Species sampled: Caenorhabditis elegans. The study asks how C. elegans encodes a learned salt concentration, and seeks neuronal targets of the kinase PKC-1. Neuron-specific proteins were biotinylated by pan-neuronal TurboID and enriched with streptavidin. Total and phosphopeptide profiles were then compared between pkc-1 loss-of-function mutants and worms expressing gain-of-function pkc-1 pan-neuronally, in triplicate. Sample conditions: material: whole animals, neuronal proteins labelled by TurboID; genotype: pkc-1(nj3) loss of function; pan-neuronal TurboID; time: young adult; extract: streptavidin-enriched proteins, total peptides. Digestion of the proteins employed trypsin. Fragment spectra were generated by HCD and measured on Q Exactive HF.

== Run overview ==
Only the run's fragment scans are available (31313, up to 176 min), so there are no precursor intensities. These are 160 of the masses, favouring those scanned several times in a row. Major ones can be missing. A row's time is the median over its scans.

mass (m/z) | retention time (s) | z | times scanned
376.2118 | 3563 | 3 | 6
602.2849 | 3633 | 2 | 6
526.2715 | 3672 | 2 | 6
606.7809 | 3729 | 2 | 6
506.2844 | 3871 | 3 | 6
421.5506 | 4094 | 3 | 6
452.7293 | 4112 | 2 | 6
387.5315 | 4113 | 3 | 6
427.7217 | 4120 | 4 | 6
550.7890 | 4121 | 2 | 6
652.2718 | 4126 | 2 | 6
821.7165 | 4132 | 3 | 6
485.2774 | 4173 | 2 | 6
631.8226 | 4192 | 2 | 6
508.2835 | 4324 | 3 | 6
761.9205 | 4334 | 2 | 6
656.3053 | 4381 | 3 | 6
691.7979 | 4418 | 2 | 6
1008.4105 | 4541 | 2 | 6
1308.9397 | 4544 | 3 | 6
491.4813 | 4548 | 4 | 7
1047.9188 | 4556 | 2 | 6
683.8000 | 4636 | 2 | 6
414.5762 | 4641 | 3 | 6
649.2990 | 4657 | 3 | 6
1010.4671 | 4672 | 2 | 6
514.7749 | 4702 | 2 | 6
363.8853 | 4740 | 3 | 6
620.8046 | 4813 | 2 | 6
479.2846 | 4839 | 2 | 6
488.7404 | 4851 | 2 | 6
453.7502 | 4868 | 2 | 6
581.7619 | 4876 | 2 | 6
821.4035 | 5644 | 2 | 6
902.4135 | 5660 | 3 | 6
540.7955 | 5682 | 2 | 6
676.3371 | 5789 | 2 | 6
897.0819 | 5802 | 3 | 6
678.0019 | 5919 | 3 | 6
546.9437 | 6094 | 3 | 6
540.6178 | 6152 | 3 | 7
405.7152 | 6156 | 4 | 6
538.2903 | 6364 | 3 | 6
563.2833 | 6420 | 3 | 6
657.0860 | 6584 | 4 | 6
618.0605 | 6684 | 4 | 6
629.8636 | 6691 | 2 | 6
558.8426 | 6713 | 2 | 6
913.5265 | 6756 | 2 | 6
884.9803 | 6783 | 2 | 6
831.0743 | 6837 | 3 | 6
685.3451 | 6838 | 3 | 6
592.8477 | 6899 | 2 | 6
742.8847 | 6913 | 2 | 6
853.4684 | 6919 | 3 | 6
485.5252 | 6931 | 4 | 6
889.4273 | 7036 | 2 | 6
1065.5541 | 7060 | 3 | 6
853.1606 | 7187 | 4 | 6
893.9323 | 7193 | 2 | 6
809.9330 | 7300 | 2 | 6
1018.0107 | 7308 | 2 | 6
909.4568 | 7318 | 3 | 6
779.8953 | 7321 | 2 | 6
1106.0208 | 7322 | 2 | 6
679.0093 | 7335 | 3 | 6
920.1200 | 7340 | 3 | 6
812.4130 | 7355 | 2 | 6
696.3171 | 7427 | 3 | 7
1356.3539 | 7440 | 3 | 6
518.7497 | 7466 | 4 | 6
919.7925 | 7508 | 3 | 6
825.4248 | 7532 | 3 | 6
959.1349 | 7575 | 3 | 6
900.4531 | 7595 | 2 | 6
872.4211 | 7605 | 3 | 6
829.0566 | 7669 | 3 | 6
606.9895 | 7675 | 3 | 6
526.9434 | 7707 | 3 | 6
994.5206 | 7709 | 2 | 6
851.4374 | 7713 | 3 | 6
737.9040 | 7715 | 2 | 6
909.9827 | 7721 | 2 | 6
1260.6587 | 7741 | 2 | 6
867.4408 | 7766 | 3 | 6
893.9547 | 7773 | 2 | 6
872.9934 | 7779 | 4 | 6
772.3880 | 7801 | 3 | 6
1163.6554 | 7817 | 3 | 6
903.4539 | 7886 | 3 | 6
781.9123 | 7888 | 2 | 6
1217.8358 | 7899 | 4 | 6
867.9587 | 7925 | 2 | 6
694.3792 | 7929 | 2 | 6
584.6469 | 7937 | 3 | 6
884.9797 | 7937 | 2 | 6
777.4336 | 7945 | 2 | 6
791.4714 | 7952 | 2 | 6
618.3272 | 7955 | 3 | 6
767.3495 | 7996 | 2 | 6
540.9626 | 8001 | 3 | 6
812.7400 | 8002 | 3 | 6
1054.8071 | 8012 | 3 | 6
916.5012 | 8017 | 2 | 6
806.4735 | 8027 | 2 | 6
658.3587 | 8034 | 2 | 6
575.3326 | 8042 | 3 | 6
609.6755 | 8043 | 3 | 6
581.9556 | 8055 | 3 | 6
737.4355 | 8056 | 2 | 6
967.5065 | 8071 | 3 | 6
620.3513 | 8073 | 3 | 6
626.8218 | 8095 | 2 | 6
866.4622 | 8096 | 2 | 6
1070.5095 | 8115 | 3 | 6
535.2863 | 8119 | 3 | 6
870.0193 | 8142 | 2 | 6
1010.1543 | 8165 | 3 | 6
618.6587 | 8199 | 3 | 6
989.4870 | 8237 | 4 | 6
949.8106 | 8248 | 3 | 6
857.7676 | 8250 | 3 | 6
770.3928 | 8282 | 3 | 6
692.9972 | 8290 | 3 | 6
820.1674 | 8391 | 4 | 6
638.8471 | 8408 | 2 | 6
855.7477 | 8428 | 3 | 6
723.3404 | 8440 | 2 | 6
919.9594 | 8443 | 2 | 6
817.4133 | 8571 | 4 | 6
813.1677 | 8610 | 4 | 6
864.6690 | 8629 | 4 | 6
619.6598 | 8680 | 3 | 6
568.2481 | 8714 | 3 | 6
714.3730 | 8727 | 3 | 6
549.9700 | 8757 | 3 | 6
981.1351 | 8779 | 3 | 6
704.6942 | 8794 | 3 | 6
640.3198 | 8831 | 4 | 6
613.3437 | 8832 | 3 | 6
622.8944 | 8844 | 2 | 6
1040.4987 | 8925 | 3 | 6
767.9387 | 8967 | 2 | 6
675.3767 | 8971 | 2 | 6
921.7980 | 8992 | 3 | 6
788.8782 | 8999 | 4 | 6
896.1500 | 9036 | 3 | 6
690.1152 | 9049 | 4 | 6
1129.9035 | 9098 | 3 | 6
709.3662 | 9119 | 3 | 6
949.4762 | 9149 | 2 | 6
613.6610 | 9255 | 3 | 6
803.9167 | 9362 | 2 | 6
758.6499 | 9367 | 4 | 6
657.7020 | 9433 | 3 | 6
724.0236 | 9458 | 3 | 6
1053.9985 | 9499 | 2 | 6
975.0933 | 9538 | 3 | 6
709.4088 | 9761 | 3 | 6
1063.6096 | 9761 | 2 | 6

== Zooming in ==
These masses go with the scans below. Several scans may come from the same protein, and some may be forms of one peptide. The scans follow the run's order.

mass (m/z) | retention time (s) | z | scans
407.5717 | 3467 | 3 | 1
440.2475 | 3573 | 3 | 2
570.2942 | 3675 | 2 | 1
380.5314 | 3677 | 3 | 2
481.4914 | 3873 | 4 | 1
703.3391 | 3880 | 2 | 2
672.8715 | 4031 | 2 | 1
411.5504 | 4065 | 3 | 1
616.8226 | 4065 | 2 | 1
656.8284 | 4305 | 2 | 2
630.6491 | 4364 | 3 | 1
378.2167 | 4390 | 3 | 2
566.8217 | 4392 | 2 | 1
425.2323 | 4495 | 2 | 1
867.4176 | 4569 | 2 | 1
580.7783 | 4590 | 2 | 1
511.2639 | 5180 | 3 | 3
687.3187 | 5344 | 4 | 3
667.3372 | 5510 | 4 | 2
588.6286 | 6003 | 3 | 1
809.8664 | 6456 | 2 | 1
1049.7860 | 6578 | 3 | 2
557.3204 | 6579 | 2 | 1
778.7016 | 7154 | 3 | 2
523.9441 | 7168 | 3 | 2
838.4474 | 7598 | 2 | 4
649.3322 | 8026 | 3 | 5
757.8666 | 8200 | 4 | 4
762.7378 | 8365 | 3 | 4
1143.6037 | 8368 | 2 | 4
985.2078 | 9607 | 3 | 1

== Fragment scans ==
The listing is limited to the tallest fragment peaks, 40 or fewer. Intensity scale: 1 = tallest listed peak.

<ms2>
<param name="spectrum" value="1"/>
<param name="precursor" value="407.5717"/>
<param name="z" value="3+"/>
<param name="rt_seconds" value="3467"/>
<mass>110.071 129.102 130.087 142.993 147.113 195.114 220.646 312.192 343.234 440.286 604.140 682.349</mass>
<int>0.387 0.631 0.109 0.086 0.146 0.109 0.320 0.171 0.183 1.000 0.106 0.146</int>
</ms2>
Matched peaks: imm(H) 110.071 | y(1)-H2O 129.102 | y(1)-NH3 130.087 | y(1) 147.113 | int(PP) 195.114 | y(4)(2+) 220.646 | y(6)-NH3(2+) 312.192 | y(3) 343.234 | y(4) 440.286 | b(6) 682.349
Peptide matches: {"HKVESTVPPVK": "fairly high"}
From: MICOS complex subunit MIC60-1 (immt-1, Q22505)

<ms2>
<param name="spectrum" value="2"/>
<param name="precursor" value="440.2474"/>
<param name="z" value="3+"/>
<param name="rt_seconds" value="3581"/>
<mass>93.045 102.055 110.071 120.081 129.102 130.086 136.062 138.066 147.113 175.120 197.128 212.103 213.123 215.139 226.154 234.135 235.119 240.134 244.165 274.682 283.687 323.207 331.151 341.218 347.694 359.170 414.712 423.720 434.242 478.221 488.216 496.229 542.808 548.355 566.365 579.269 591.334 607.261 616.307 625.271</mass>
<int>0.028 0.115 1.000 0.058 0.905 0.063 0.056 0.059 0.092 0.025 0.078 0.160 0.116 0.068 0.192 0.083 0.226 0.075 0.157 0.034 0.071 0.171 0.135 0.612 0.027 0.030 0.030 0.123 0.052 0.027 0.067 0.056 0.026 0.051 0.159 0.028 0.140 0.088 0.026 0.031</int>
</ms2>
Matched peaks: imm(E) 102.055 | imm(H) 110.071 | imm(F) 120.081 | y(1)-H2O 129.102 | y(1)-NH3 130.086 | y(1) 147.113 | int(PN) 212.103 | y(2)-H2O 226.154 | b(2) 235.119 | y(2) 244.165 | y(5)(2+) 283.687 | y(3)-H2O 323.207 | b(3)-H2O 331.151 | y(3) 341.218 | int(PNF) 359.170 | precursor-H2O(3+) 434.242 | b(4)-H2O 478.221 | int(PNFE) 488.216 | b(4) 496.229 | y(9)(2+) 542.808 | y(5) 566.365 | y(10)(2+) 591.334 | b(5)-H2O 607.261 | int(PNFEK) 616.307 | b(5) 625.271
Peptide matches: {"HPNFEKPKPPK": "high"}
From: Myosin-4 (unc-54, P02566) (or a close relative)

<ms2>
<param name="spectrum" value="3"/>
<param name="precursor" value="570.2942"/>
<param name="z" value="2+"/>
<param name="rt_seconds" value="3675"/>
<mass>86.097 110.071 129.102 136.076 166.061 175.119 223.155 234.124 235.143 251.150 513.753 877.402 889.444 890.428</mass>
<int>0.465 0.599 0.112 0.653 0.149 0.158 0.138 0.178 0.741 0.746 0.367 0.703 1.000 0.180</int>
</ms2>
Matched peaks: imm(L/I) 86.097 | imm(H) 110.071 | y(1) 175.119 | a(2) 223.155 | b(2) 251.150 | y(9)(2+) 513.753 | y(8) 889.444
Peptide matches: {"LHSENGDLVR": "fairly high"}
From: Myosin-4 (unc-54, P02566)

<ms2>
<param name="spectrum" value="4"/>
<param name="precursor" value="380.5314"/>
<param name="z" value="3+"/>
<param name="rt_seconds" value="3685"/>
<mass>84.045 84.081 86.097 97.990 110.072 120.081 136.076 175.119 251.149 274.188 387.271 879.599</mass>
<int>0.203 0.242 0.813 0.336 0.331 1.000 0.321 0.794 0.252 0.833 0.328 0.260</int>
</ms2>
Matched peaks: imm(E-H2O) 84.045 | imm(L/I) 86.097 | imm(H) 110.072 | y(1) 175.119 | b(2) 251.149 | y(2) 274.188 | y(3) 387.271
Peptide matches: {"LHSENGDLVR": "fairly high"}
From: Myosin-4 (unc-54, P02566)

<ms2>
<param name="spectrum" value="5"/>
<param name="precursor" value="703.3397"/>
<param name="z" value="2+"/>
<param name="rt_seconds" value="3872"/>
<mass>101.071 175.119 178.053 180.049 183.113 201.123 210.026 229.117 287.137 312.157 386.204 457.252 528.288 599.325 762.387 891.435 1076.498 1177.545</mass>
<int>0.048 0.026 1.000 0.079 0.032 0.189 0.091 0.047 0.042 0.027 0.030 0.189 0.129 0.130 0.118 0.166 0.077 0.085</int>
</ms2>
Matched peaks: imm(Q) 101.071 | y(1) 175.119 | a(2) 201.123 | b(2) 229.117 | int(TGQ) 287.137 | b(3)-H2O 312.157 | int(VTGQ) 386.204 | y(4) 457.252 | y(5) 528.288 | y(6) 599.325 | y(7) 762.387 | y(8) 891.435 | y(10) 1076.498 | y(11) 1177.545
Peptide matches: {"EVTGQEYAAPNAR": "high"}
From: proline--tRNA ligase (pars-1, Q22620)

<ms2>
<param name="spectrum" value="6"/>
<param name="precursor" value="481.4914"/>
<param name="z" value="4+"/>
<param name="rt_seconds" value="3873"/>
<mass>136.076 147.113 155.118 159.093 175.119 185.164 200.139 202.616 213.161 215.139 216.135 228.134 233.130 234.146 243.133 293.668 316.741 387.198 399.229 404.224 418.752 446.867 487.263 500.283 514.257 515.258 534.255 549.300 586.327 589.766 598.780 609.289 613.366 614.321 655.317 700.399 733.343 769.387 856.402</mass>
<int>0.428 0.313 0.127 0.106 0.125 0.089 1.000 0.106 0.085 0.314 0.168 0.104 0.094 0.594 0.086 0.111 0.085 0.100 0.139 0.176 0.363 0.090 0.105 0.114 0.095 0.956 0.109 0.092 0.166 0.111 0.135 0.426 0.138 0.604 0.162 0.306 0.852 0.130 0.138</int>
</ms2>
Matched peaks: imm(Y) 136.076 | y(1) 147.113 | int(VL-CO) 185.164 | int(QV-CO) 200.139 | int(VL) 213.161 | int(LE-CO) 215.139 | y(2)-H2O 216.135 | int(QV) 228.134 | y(2) 234.146 | int(LE) 243.133 | b(3) 387.198 | a(4) 487.263 | b(4) 515.258 | y(9)(2+) 534.255 | y(10)-H2O(2+) 589.766 | y(10)(2+) 598.780 | y(5) 609.289 | b(5) 614.321 | y(11)(2+) 655.317
Peptide matches: {"TREQVLEDQSKPYDSK": "high"}
From: Myosin-4 (unc-54, P02566)

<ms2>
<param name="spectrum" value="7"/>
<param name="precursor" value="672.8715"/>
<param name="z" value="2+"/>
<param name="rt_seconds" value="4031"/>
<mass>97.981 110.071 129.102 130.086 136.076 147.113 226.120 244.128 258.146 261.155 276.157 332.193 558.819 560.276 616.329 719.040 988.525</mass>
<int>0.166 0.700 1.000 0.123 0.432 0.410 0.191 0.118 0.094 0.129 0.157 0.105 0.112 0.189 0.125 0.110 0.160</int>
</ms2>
Matched peaks: nothing assigned
Peptide matches: no peptide assigned

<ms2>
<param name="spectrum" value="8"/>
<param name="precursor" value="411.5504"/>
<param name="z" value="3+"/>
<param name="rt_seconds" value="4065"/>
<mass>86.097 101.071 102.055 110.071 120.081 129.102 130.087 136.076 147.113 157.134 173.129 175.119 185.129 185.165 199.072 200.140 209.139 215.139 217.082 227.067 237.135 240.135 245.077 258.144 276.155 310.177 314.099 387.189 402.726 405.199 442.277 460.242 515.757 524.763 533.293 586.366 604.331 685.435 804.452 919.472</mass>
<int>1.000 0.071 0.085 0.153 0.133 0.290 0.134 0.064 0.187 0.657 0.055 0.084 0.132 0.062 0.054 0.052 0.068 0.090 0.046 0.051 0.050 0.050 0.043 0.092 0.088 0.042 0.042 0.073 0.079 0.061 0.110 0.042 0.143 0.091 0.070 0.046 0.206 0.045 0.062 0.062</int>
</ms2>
Matched peaks: imm(L/I) 86.097 | imm(E) 102.055 | y(1)-H2O 129.102 | y(1)-NH3 130.087 | y(1) 147.113 | a(2) 157.134 | b(2) 185.129 | int(AK) 200.140 | int(ED-CO) 217.082 | int(ED-H2O) 227.067 | int(ED) 245.077 | y(2)-H2O 258.144 | y(2) 276.155 | y(3)-H2O 387.189 | y(7)(2+) 402.726 | y(3) 405.199 | y(8)(2+) 460.242 | y(9)-H2O(2+) 515.757 | y(9)(2+) 524.763 | y(4) 533.293 | y(5) 604.331 | y(7) 804.452 | y(8) 919.472
Peptide matches: {"ALEDSLAKEEK": "high"}
From: Myosin-4 (unc-54, P02566)

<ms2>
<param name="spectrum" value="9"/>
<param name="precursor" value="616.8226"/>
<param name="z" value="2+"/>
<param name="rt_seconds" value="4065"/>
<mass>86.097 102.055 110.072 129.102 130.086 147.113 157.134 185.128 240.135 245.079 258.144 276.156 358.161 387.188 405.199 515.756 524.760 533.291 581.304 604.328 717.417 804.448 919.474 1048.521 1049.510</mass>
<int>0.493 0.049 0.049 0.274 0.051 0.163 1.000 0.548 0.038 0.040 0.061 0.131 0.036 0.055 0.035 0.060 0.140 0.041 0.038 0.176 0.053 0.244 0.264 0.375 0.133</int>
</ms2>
The same neutral mass as scan 8, in a different charge state and at about the same time. The peaks in common include scan 8's y(1), y(2), y(3), y(4), y(5), y(7), y(8) and y(9)(2+).
Matched peaks: imm(L/I) 86.097 | imm(E) 102.055 | y(1)-H2O 129.102 | y(1)-NH3 130.086 | y(1) 147.113 | a(2) 157.134 | b(2) 185.128 | int(ED) 245.079 | y(2)-H2O 258.144 | y(2) 276.156 | int(LED) 358.161 | y(3)-H2O 387.188 | y(3) 405.199 | y(9)-H2O(2+) 515.756 | y(9)(2+) 524.760 | y(4) 533.291 | y(10)(2+) 581.304 | y(5) 604.328 | y(6) 717.417 | y(7) 804.448 | y(8) 919.474 | y(9) 1048.521
Peptide matches: {"ALEDSLAKEEK": "high"}
From: Myosin-4 (unc-54, P02566)

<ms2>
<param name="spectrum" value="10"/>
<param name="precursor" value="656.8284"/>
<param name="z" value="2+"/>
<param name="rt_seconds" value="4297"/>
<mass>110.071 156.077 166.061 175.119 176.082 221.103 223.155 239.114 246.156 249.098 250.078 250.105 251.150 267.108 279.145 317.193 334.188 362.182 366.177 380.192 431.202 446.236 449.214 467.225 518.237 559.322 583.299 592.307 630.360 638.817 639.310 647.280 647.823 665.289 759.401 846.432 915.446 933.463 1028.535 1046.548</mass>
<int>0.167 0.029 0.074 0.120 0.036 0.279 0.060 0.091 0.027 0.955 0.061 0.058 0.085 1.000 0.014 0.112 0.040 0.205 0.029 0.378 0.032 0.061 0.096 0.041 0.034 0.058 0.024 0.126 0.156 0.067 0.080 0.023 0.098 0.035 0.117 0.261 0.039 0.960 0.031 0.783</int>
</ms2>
Matched peaks: imm(H) 110.071 | y(1) 175.119 | int(HL-CO) 223.155 | a(2) 239.114 | y(2) 246.156 | b(2)-H2O 249.098 | int(HL) 251.150 | b(2) 267.108 | y(3) 317.193 | b(3)-H2O 362.182 | b(3) 380.192 | y(4) 446.236 | b(4)-H2O 449.214 | b(4) 467.225 | y(5) 559.322 | y(11)-H2O(2+) 583.299 | y(11)(2+) 592.307 | y(6) 630.360 | precursor-H2O(2+) 647.823 | b(6)-H2O 665.289 | y(7) 759.401 | y(8) 846.432 | y(9)-H2O 915.446 | y(9) 933.463 | y(10)-H2O 1028.535 | y(10) 1046.548
Peptide matches: {"EHLSSEALEAAR": "high"}
From: Large ribosomal subunit protein uL16 (rpl-10L, Q09533)

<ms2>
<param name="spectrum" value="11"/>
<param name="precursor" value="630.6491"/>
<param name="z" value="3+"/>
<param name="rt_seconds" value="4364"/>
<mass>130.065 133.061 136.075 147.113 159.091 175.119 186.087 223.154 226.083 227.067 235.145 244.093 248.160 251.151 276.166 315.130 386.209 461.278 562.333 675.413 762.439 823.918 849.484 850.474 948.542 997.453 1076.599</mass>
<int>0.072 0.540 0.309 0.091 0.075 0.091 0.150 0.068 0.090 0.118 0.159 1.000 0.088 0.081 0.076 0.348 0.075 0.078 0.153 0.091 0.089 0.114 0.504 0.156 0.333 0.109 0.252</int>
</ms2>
Matched peaks: y(1) 175.119 | int(AN) 186.087 | b(2)-H2O 226.083 | b(2)-NH3 227.067 | b(2) 244.093 | b(3) 315.130 | y(4) 461.278 | y(5) 562.333 | y(6) 675.413 | y(7) 762.439 | y(16)(2+) 823.918 | y(8) 849.484 | y(9) 948.542 | y(10) 1076.599
Peptide matches: {"DQANEANAQVSSLTSAKR": "high"}
From: Myosin-4 (unc-54, P02566)

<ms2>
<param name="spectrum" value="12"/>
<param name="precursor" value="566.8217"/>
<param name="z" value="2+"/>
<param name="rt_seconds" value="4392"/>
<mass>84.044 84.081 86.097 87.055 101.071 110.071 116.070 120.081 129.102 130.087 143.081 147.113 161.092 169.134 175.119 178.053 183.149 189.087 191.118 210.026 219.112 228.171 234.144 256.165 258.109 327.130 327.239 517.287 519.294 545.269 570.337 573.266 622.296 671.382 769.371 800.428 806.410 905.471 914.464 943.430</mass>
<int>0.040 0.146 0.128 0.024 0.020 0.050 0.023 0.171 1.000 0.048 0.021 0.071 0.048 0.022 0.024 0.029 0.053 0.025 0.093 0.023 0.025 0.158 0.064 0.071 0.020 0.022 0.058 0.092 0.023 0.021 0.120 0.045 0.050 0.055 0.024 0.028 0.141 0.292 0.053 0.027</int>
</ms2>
Matched peaks: imm(E-H2O) 84.044 | imm(K-NH3) 84.081 | y(1)-H2O 129.102 | y(1)-NH3 130.087 | y(1) 147.113 | b(2) 228.171 | y(2) 234.144 | b(3) 327.239 | y(9)(2+) 517.287 | y(4) 519.294 | b(7) 800.428 | y(7) 806.410 | y(8) 905.471
Peptide matches: {"VKVGTEWVSK": "high"}
From: Myosin-4 (unc-54, P02566) (or a close relative)

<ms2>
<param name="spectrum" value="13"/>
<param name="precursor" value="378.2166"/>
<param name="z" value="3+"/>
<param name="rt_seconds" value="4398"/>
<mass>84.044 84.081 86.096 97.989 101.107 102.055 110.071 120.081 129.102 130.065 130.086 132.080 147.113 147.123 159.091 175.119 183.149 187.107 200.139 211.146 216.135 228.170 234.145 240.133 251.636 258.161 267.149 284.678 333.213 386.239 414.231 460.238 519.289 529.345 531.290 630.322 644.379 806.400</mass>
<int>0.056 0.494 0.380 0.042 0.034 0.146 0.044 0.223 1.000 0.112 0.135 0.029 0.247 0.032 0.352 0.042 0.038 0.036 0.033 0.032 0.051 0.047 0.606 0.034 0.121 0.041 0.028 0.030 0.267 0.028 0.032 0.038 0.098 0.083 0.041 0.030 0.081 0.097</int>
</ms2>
Same neutral mass as scan 12, at another charge and at about the same time. Recurring here: scan 12's b(2), y(1), y(2), y(4) and y(7).
Matched peaks: imm(E-H2O) 84.044 | imm(K-NH3) 84.081 | imm(K) 101.107 | imm(E) 102.055 | y(1)-H2O 129.102 | y(1)-NH3 130.086 | y(1) 147.113 | imm(W) 159.091 | b(2)-NH3 211.146 | y(2)-H2O 216.135 | b(2) 228.170 | y(2) 234.145 | y(4)-NH3(2+) 251.636 | y(3) 333.213 | int(KVGT) 386.239 | y(4) 519.289 | y(5)-H2O 630.322 | y(7) 806.400
Peptide matches: {"VKVGTEWVSK": "high"}
From: Myosin-4 (unc-54, P02566) (or a close relative)

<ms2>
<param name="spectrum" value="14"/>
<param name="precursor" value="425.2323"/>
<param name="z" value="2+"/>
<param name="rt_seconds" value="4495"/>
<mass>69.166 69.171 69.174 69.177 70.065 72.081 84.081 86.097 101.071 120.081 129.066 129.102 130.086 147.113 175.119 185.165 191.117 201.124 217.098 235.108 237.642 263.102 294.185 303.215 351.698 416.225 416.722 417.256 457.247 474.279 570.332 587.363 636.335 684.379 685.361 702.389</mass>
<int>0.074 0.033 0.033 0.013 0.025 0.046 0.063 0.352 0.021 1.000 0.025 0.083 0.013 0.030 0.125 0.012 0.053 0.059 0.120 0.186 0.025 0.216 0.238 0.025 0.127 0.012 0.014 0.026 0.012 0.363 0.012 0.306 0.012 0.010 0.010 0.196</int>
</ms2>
Matched peaks: imm(K-NH3) 84.081 | imm(L/I) 86.097 | imm(F) 120.081 | y(1) 175.119 | a(2) 235.108 | y(4)(2+) 237.642 | b(2) 263.102 | y(5)(2+) 294.185 | y(2) 303.215 | y(6)(2+) 351.698 | precursor-H2O(2+) 416.225 | precursor-NH3(2+) 416.722 | y(3) 417.256 | y(4) 474.279 | y(5)-NH3 570.332 | y(5) 587.363 | y(6)-H2O 684.379 | y(6)-NH3 685.361 | y(6) 702.389
Peptide matches: {"FDLGNKR": "high"}
From: Large ribosomal subunit protein uL16 (rpl-10L, Q09533)

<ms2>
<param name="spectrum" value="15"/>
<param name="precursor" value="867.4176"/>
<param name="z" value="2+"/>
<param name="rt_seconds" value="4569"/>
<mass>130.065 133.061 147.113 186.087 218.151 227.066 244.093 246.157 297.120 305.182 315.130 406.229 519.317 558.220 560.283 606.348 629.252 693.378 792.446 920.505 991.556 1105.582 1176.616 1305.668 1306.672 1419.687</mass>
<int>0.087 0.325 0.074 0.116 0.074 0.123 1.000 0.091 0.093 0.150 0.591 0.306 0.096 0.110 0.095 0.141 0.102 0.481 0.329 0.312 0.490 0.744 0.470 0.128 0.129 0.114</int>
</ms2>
Against scan 11, the neutral mass is about 156.10 Da lighter. The peaks in common include that scan's b(2) and b(3). Shifted by that mass: scan 11's y(4) to 305.182 (y(3) here), y(5) to 406.229 (y(4) here), y(6) to 519.317 (y(5) here), y(7) to 606.348 (y(6) here), y(8) to 693.378 (y(7) here).
Matched peaks: y(1) 147.113 | int(AN) 186.087 | y(2) 218.151 | b(2)-NH3 227.066 | b(2) 244.093 | b(3)-H2O 297.120 | y(3) 305.182 | b(3) 315.130 | y(4) 406.229 | y(5) 519.317 | b(5) 558.220 | y(6) 606.348 | b(6) 629.252 | y(7) 693.378 | y(8) 792.446 | y(9) 920.505 | y(10) 991.556 | y(11) 1105.582 | y(12) 1176.616 | y(13) 1305.668 | y(13) 13C 1306.672
Peptide matches: {"DQANEANAQVSSLTSAK": "high"}
From: Myosin-4 (unc-54, P02566)

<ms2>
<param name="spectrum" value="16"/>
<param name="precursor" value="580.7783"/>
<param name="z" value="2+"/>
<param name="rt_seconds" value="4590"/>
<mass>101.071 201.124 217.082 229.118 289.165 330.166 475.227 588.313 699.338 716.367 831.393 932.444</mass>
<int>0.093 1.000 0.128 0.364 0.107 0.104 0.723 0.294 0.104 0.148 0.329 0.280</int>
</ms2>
Matched peaks: imm(Q) 101.071 | a(2) 201.124 | int(TD) 217.082 | b(2) 229.118 | y(3) 289.165 | b(3) 330.166 | y(5) 475.227 | y(6) 588.313 | y(7)-NH3 699.338 | y(7) 716.367 | y(8) 831.393 | y(9) 932.444
Peptide matches: {"DLTDQLGEGGR": "high"}
From: Myosin-4 (unc-54, P02566) (or a close relative)

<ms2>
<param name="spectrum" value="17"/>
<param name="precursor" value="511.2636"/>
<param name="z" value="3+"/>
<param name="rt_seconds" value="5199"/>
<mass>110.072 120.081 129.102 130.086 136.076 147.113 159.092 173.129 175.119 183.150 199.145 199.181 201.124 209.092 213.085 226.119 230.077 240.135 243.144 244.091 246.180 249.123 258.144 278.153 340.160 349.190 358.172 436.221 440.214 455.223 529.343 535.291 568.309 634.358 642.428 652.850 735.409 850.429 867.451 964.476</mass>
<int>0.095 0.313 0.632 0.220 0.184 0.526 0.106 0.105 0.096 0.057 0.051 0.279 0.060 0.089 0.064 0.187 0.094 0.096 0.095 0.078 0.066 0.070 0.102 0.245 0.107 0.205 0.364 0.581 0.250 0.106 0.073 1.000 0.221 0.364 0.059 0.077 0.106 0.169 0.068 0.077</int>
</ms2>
Matched peaks: y(1)-H2O 129.102 | y(1)-NH3 130.086 | y(1) 147.113 | int(TV-CO) 173.129 | int(VV) 199.145 | int(TV) 201.124 | int(DP) 213.085 | b(2)-NH3 226.119 | int(ND) 230.077 | int(VSA-H2O) 240.135 | b(2) 243.144 | int(VSA) 258.144 | y(2) 278.153 | b(3)-H2O 340.160 | y(3) 349.190 | b(3) 358.172 | y(4) 436.221 | int(DPLN) 440.214 | b(4) 455.223 | y(5) 535.291 | b(5) 568.309 | y(6) 634.358 | y(7) 735.409 | y(8) 850.429 | y(9) 964.476
Peptide matches: {"NKDPLNDTVVSAMK": "high"}
From: Myosin-4 (unc-54, P02566)

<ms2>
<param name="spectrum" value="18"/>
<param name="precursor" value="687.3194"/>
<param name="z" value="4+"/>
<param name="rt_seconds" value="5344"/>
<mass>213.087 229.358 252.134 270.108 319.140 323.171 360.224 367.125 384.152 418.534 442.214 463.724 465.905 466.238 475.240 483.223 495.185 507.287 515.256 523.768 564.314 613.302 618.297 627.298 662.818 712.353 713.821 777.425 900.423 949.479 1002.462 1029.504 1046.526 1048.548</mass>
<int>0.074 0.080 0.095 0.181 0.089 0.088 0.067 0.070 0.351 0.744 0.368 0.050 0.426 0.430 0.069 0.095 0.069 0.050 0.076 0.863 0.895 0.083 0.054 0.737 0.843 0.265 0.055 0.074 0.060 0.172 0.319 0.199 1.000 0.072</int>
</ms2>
Matched peaks: nothing assigned
Peptide matches: unknown

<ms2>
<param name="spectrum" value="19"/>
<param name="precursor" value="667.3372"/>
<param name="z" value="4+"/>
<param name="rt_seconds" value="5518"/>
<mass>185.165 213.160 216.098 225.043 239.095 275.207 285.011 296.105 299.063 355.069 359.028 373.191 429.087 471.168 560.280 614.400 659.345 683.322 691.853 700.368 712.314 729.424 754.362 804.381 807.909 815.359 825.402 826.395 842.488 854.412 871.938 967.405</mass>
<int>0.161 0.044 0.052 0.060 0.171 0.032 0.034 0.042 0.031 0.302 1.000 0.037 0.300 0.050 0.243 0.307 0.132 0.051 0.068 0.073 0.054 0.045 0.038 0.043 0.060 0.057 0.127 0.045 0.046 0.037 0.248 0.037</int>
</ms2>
Matched peaks: a(2) 185.165 | b(2) 213.160 | int(GAS) 216.098 | y(2) 275.207 | b(3) 373.191 | int(C(+57.02)YF) 471.168 | y(5) 614.400 | b(5) 683.322 | y(13)-NH3(2+) 691.853 | y(13)(2+) 700.368 | y(6) 729.424 | b(6) 754.362 | y(15)(2+) 807.909 | b(7) 825.402 | y(17)(2+) 871.938
Peptide matches: {"VIC(+57.02)YFAAVGASQQEGGAEVDPNKKK": "fairly high"}
From: Myosin-4 (unc-54, P02566)

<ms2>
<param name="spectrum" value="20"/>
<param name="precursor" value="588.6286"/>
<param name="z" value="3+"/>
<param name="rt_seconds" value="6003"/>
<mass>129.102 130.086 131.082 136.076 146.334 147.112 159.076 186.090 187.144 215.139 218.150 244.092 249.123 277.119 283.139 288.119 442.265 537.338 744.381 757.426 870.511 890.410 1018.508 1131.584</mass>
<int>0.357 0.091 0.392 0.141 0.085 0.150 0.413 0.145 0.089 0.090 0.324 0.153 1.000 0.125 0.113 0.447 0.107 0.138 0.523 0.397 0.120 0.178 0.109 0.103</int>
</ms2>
Matched peaks: y(1)-H2O 129.102 | y(1)-NH3 130.086 | y(1) 147.112 | y(2) 218.150 | int(GEG) 244.092 | a(2) 249.123 | b(2) 277.119 | y(14)(2+) 744.381 | y(8) 890.410 | y(9) 1018.508 | y(10) 1131.584
Peptide matches: {"FEGEGLLKADELEDAK": "fairly high"}
From: Myosin-4 (unc-54, P02566)

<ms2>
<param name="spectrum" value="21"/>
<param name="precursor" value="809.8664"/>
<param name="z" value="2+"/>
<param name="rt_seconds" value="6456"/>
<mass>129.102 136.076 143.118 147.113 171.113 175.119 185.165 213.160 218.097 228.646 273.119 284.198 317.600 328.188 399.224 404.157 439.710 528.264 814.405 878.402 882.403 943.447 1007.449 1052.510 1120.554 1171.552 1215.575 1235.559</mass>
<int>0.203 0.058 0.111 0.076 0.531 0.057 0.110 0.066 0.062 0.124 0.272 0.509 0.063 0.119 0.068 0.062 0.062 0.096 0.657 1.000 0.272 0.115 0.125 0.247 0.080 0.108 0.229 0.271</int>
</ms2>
Matched peaks: y(1)-H2O 129.102 | imm(Y) 136.076 | y(1) 147.113 | b(3) 273.119 | b(4) 404.157 | y(7) 882.403 | y(9) 1052.510 | y(10) 1215.575
Peptide matches: {"ASNMYGIGC(+57.02)EEFLK": "fairly high"}
From: Myosin-4 (unc-54, P02566)
Likely interfering peptide: AVLVDLEPGTM(+15.99)DSVR, 2+, precursor 809.41. Ions: b(2) 171.113 | y(1) 175.119 | b(3) 284.198 | y(8) 878.402 | y(9) 1007.449 | y(11) 1235.559

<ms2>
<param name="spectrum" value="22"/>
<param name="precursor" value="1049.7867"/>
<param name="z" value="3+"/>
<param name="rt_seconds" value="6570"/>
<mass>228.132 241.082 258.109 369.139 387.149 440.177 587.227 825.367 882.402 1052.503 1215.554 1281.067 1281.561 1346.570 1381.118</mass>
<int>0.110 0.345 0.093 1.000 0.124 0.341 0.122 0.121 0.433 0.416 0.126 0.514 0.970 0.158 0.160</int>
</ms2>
Relative to scan 21, the neutral mass is about 1528.62 Da heavier. Shared peaks include scan 21's y(7), y(9) and y(10).
Matched peaks: int(GIG) 228.132 | b(2)-H2O 241.082 | int(EQ) 258.109 | b(3)-H2O 369.139 | b(3) 387.149 | b(4)-H2O 440.177 | b(5) 587.227 | y(6) 825.367 | y(7) 882.402 | y(9) 1052.503 | y(10) 1215.554 | y(23)(2+) 1281.067 | y(23)(2+) 13C 1281.561 | y(25)(2+) 1381.118
Peptide matches: {"EEQAEPDGTDEAEKASNMYGIGC(+57.02)EEFLK": "low"}
From: Myosin-4 (unc-54, P02566), if the peptide is right

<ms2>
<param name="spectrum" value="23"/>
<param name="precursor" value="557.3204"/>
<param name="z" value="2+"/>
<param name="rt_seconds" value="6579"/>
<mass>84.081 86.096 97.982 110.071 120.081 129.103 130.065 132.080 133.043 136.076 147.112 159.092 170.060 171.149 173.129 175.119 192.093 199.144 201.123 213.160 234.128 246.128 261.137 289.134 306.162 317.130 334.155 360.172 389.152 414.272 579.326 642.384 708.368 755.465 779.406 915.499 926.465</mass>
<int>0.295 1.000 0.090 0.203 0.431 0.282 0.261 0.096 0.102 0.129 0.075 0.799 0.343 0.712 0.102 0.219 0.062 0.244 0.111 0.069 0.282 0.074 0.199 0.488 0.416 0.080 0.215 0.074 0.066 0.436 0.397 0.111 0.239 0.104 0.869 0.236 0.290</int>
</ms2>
Matched peaks: imm(K-NH3) 84.081 | imm(L/I) 86.096 | y(1)-H2O 129.103 | imm(C(cam)) 133.043 | y(1) 147.112 | a(2) 171.149 | b(2) 199.144 | int(C(+57.02)ID) 389.152 | y(4) 414.272 | y(6) 642.384 | y(7) 755.465 | b(7)-H2O 779.406 | y(8) 915.499
Peptide matches: {"VVC(+57.02)IDLPGLK": "high"}
From: Exportin-2 (xpo-2, Q965V4)

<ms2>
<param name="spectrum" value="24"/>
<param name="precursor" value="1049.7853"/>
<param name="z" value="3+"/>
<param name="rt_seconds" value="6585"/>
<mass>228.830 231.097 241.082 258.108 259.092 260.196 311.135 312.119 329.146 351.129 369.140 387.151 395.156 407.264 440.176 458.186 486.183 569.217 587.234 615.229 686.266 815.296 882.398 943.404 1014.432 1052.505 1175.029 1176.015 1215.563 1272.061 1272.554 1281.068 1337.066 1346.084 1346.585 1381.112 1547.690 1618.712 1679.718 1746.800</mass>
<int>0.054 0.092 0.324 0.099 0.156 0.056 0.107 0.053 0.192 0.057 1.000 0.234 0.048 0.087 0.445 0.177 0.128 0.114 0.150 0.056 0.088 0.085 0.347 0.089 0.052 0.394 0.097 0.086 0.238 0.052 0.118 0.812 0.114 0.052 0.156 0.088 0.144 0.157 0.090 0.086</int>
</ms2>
Relative to scan 21, this peptide measures about 1528.62 Da heavier. Shared peaks include that scan's y(7), y(9) and y(10).
Matched peaks: a(2) 231.097 | b(2)-H2O 241.082 | int(EQ) 258.108 | b(2) 259.092 | y(2) 260.196 | int(EQA-H2O) 311.135 | int(EQA) 329.146 | b(3)-H2O 369.140 | b(3) 387.151 | y(3) 407.264 | b(4)-H2O 440.176 | b(4) 458.186 | int(PDGTD) 486.183 | b(5)-H2O 569.217 | b(5) 587.234 | y(7) 882.398 | y(9) 1052.505 | y(21)(2+) 1175.029 | y(10) 1215.563 | y(23)-H2O(2+) 1272.061 | y(23)-NH3(2+) 1272.554 | y(23)(2+) 1281.068 | y(24)-NH3(2+) 1337.066 | y(25)(2+) 1381.112 | y(13) 1547.690 | y(14) 1618.712 | y(15) 1746.800
Peptide matches: {"EEQAEPDGTDEAEKASNMYGIGC(+57.02)EEFLK": "fairly high"}
From: Myosin-4 (unc-54, P02566)

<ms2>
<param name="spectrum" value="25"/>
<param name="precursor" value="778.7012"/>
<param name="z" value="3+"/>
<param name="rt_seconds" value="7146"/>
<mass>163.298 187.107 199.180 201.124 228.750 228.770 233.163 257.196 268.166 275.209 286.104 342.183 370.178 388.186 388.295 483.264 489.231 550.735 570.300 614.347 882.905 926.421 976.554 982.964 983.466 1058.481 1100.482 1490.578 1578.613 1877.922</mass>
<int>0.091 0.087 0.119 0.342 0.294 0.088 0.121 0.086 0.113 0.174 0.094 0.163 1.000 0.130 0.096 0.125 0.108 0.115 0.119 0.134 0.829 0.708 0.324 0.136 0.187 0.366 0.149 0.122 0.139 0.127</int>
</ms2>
Matched peaks: int(LS) 201.124 | y(2)-H2O 257.196 | y(2) 275.209 | a(3) 342.183 | b(3) 370.178 | y(3) 388.295 | b(4) 483.264 | b(5) 570.300 | y(14)(2+) 882.905 | y(15)(2+) 926.421 | y(16)(2+) 982.964 | y(16)(2+) 13C 983.466
Peptide matches: {"C(+39.99)IILSPFC(+57.02)GRPDC(+57.02)EEEIKK": "low"}
From: proline--tRNA ligase (pars-1, Q22620), if the peptide is right

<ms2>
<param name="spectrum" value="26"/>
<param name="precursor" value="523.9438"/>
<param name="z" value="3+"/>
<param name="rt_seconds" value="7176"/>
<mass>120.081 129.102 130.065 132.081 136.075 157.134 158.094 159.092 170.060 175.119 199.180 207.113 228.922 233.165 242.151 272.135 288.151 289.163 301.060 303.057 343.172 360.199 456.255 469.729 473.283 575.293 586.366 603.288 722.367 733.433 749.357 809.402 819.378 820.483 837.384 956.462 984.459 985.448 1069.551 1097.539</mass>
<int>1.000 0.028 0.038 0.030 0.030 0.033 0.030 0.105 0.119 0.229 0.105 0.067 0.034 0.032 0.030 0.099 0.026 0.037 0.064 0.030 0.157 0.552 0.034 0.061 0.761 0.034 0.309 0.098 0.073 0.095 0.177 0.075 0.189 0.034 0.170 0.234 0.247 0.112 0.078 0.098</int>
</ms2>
Matched peaks: imm(F) 120.081 | imm(Y) 136.075 | y(1)-NH3 158.094 | y(1) 175.119 | y(2)-NH3 272.135 | y(2) 289.163 | b(3) 343.172 | y(3) 360.199 | y(4)-NH3 456.255 | y(4) 473.283 | a(5) 575.293 | y(5) 586.366 | b(5) 603.288 | y(6) 733.433 | b(7)-H2O 819.378 | b(7) 837.384 | a(8) 956.462 | b(8) 984.459 | a(9) 1069.551 | b(9) 1097.539
Peptide matches: {"ADRPYFSFLIANR": "high"}
From: mRNA-decapping enzyme 1 (dcap-1, Q9N363)

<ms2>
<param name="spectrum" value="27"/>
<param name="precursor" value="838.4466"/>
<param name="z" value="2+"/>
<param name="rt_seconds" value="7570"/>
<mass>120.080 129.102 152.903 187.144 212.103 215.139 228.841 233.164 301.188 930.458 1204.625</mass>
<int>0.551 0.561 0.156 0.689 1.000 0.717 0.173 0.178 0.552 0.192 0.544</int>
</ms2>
Matched peaks: imm(F) 120.080 | y(10) 1204.625
Peptide matches: {"KGKSASFLTVSTMYR": "low"}
From: a variant or close relative of Myosin-4 (unc-54, P02566), if the peptide is right

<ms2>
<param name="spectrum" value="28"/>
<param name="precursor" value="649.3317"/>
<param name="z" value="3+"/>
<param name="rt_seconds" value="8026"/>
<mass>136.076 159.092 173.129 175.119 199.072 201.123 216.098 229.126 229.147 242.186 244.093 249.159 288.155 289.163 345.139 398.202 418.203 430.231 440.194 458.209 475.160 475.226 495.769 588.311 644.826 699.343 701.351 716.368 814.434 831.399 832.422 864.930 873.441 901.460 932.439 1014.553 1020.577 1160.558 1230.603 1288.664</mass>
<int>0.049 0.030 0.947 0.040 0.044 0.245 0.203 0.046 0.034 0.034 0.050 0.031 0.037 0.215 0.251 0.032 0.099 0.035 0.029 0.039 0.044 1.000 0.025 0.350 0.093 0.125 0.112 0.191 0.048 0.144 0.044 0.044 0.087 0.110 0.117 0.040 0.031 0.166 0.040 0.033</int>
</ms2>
Against scan 16, this peptide measures about 785.43 Da heavier. Shared peaks include scan 16's y(3), y(5), y(6), y(7), y(8) and y(9). Moved by the same mass: scan 16's b(2) to 1014.553 (b(9) here).
Matched peaks: a(2) 173.129 | y(1) 175.119 | b(2) 201.123 | int(SQ) 216.098 | int(IK) 242.186 | int(DQ) 244.093 | b(3) 288.155 | y(3) 289.163 | int(SQE) 345.139 | b(4)-H2O 398.202 | y(4) 418.203 | y(9)-NH3(2+) 458.209 | y(5) 475.226 | y(6) 588.311 | y(12)(2+) 644.826 | y(7)-NH3 699.343 | y(7) 716.368 | y(8) 831.399 | y(16)-NH3(2+) 864.930 | y(16)(2+) 873.441 | b(8) 901.460 | y(9) 932.439 | b(9) 1014.553 | y(11) 1160.558 | b(11) 1230.603 | y(12) 1288.664
Peptide matches: {"SLSQEIKDLTDQLGEGGR": "high"}
From: Myosin-4 (unc-54, P02566)

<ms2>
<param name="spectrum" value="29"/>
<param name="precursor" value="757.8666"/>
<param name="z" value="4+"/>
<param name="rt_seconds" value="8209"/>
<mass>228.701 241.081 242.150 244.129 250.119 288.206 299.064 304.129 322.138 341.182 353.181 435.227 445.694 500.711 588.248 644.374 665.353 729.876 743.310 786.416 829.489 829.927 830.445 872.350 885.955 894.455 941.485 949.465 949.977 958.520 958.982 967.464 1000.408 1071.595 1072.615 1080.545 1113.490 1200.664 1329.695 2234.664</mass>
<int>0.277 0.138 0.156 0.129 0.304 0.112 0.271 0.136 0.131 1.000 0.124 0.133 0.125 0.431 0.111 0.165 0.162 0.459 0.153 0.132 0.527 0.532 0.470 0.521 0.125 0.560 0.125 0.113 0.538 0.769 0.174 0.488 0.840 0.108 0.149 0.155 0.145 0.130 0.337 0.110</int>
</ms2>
Matched peaks: int(QL) 242.150 | a(2) 250.119 | y(2) 288.206 | b(8)(2+) 500.711 | y(5) 644.374 | y(11)(2+) 665.353 | y(12)(2+) 729.876 | b(6) 743.310 | y(13)(2+) 786.416 | y(7) 829.489 | y(14)(2+) 829.927 | b(7) 872.350 | y(15)-NH3(2+) 885.955 | y(15)(2+) 894.455 | y(16)-H2O(2+) 949.465 | y(16)-NH3(2+) 949.977 | y(8) 958.520 | b(8) 1000.408 | y(9) 1071.595 | b(9) 1113.490 | y(10) 1200.664 | y(11) 1329.695
Peptide matches: {"NYQHEAEQLQESLEEEIEGKNEILR": "high"}
From: Myosin-4 (unc-54, P02566)

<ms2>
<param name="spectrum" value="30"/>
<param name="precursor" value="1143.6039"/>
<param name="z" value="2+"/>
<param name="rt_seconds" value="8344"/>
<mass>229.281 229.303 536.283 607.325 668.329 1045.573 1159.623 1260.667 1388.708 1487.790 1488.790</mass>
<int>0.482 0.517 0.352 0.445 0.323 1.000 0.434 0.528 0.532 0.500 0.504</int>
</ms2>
Matched peaks: y(5) 536.283 | y(6) 607.325 | b(6)-H2O 668.329 | y(10) 1045.573 | y(11) 1159.623 | y(12) 1260.667 | y(13) 1388.708 | y(14) 1487.790 | y(14) 13C 1488.790
Peptide matches: {"VTLEDQIVQTNPVLEAFGNAK": "fairly high"}
From: Myosin-4 (unc-54, P02566) (or a close relative)

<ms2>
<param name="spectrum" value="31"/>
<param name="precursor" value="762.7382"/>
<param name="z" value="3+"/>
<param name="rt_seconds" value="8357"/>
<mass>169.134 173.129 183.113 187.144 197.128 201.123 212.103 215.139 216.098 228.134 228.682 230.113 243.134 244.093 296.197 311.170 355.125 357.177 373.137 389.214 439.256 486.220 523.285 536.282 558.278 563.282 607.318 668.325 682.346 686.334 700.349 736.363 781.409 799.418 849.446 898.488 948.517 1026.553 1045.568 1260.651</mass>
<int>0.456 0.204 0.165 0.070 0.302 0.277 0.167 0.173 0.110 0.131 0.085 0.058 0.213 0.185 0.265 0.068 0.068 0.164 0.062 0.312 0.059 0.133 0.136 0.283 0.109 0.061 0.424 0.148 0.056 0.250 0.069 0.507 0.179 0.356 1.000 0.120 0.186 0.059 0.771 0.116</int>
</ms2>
The same neutral mass as scan 30, in a different charge state and at about the same time. The peaks in common include that scan's y(5), y(6), y(10) and y(12).
Matched peaks: int(PV-CO) 169.134 | a(2) 173.129 | b(2)-H2O 183.113 | int(TL-CO) 187.144 | int(PV) 197.128 | b(2) 201.123 | int(NP) 212.103 | int(TL) 215.139 | int(TN) 216.098 | int(VQ) 228.134 | int(QT) 230.113 | int(LE) 243.134 | int(DQ) 244.093 | b(3)-H2O 296.197 | int(NPV) 311.170 | int(EDQ-H2O) 355.125 | int(DQI) 357.177 | int(EDQ) 373.137 | y(4) 389.214 | int(PVLE) 439.256 | int(LEDQ) 486.220 | y(10)(2+) 523.285 | y(5) 536.282 | b(5) 558.278 | y(6) 607.318 | b(6)-H2O 668.325 | b(6) 686.334 | y(7) 736.363 | b(7)-H2O 781.409 | b(7) 799.418 | y(8) 849.446 | b(8) 898.488 | y(9) 948.517 | b(9) 1026.553 | y(10) 1045.568 | y(12) 1260.651
Peptide matches: {"VTLEDQIVQTNPVLEAFGNAK": "high"}
From: Myosin-4 (unc-54, P02566) (or a close relative)

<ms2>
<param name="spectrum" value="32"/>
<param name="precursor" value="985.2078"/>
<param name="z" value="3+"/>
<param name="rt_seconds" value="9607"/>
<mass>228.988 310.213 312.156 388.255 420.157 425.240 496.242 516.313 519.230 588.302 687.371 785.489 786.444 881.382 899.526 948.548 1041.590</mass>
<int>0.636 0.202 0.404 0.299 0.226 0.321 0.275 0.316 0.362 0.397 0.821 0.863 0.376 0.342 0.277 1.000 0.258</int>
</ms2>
Matched peaks: b(3) 310.213 | int(PVD) 312.156 | y(3) 388.255 | int(IPVD) 425.240 | int(PPTAE) 496.242 | y(4) 516.313 | int(PVDIY) 588.302 | int(PVDIYV) 687.371 | y(7) 785.489 | b(8) 899.526 | y(8) 948.548
Peptide matches: {"VIPVDIYVPGC(+57.02)PPTAEALLYGVLQLQK": "low"}
From: Probable NADH dehydrogenase [ubiquinone] iron-sulfur protein 7, mitochondrial (nduf-7, Q94360), if the peptide is right

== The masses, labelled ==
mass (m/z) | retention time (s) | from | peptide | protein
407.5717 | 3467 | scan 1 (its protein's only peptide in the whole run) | HKVESTVPPVK | immt-1 (rests on one peptide)
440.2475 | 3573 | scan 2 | HPNFEKPKPPK | unc-54 (or a close relative)
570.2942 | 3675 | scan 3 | LHSENGDLVR | unc-54
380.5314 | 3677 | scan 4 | LHSENGDLVR | unc-54
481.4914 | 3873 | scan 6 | TREQVLEDQSKPYDSK | unc-54
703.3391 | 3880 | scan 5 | EVTGQEYAAPNAR | pars-1
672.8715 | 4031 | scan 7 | unlabelled | -
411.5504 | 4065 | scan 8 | ALEDSLAKEEK | unc-54
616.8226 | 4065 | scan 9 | ALEDSLAKEEK | unc-54
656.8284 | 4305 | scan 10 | EHLSSEALEAAR | rpl-10L
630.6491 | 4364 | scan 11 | DQANEANAQVSSLTSAKR | unc-54
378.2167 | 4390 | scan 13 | VKVGTEWVSK | unc-54 (or a close relative)
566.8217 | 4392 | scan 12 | VKVGTEWVSK | unc-54 (or a close relative)
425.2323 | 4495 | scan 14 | FDLGNKR | rpl-10L
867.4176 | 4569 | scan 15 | DQANEANAQVSSLTSAK | unc-54
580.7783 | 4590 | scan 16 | DLTDQLGEGGR | unc-54 (or a close relative)
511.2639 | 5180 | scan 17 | NKDPLNDTVVSAMK | unc-54
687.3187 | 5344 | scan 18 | unlabelled | -
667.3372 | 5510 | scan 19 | VIC(+57.02)YFAAVGASQQEGGAEVDPNKKK | unc-54
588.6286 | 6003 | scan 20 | FEGEGLLKADELEDAK | unc-54
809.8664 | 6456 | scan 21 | ASNMYGIGC(+57.02)EEFLK | unc-54
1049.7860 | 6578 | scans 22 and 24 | EEQAEPDGTDEAEKASNMYGIGC(+57.02)EEFLK | unc-54
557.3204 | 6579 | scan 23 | VVC(+57.02)IDLPGLK | xpo-2
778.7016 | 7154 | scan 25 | C(+39.99)IILSPFC(+57.02)GRPDC(+57.02)EEEIKK (only a guess) | pars-1, if the peptide is right
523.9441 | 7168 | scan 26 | ADRPYFSFLIANR | dcap-1
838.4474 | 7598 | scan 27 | KGKSASFLTVSTMYR (uncertain) | a variant or close relative of unc-54, if the peptide is right
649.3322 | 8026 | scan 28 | SLSQEIKDLTDQLGEGGR | unc-54
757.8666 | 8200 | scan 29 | NYQHEAEQLQESLEEEIEGKNEILR | unc-54
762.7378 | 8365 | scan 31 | VTLEDQIVQTNPVLEAFGNAK | unc-54 (or a close relative)
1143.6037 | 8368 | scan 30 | VTLEDQIVQTNPVLEAFGNAK | unc-54 (or a close relative)
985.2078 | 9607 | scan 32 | VIPVDIYVPGC(+57.02)PPTAEALLYGVLQLQK (uncertain) | nduf-7, if the peptide is right

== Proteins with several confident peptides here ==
- Scans 2, 3, 4, 6, 8, 9, 11, 12, 13, 15, 16, 17, 19, 20, 21, 24, 28, 29, 30 and 31: 16 peptides of Myosin-4 (unc-54, P02566). These scans cover residues 15-30, 187-232, 368-395, 402-411, 559-569, 597-610, 867-877, 1289-1298, 1344-1368, 1384-1399, 1513-1530 and 1720-1737 of its 1963 residues. 4 of the peptides could also come from a close relative. Scans 22 and 27 may belong here too.
- Scans 10 and 14: 2 peptides of Large ribosomal subunit protein uL16 (rpl-10L, Q09533). These scans cover residues 34-40 and 58-69 of its 214 residues.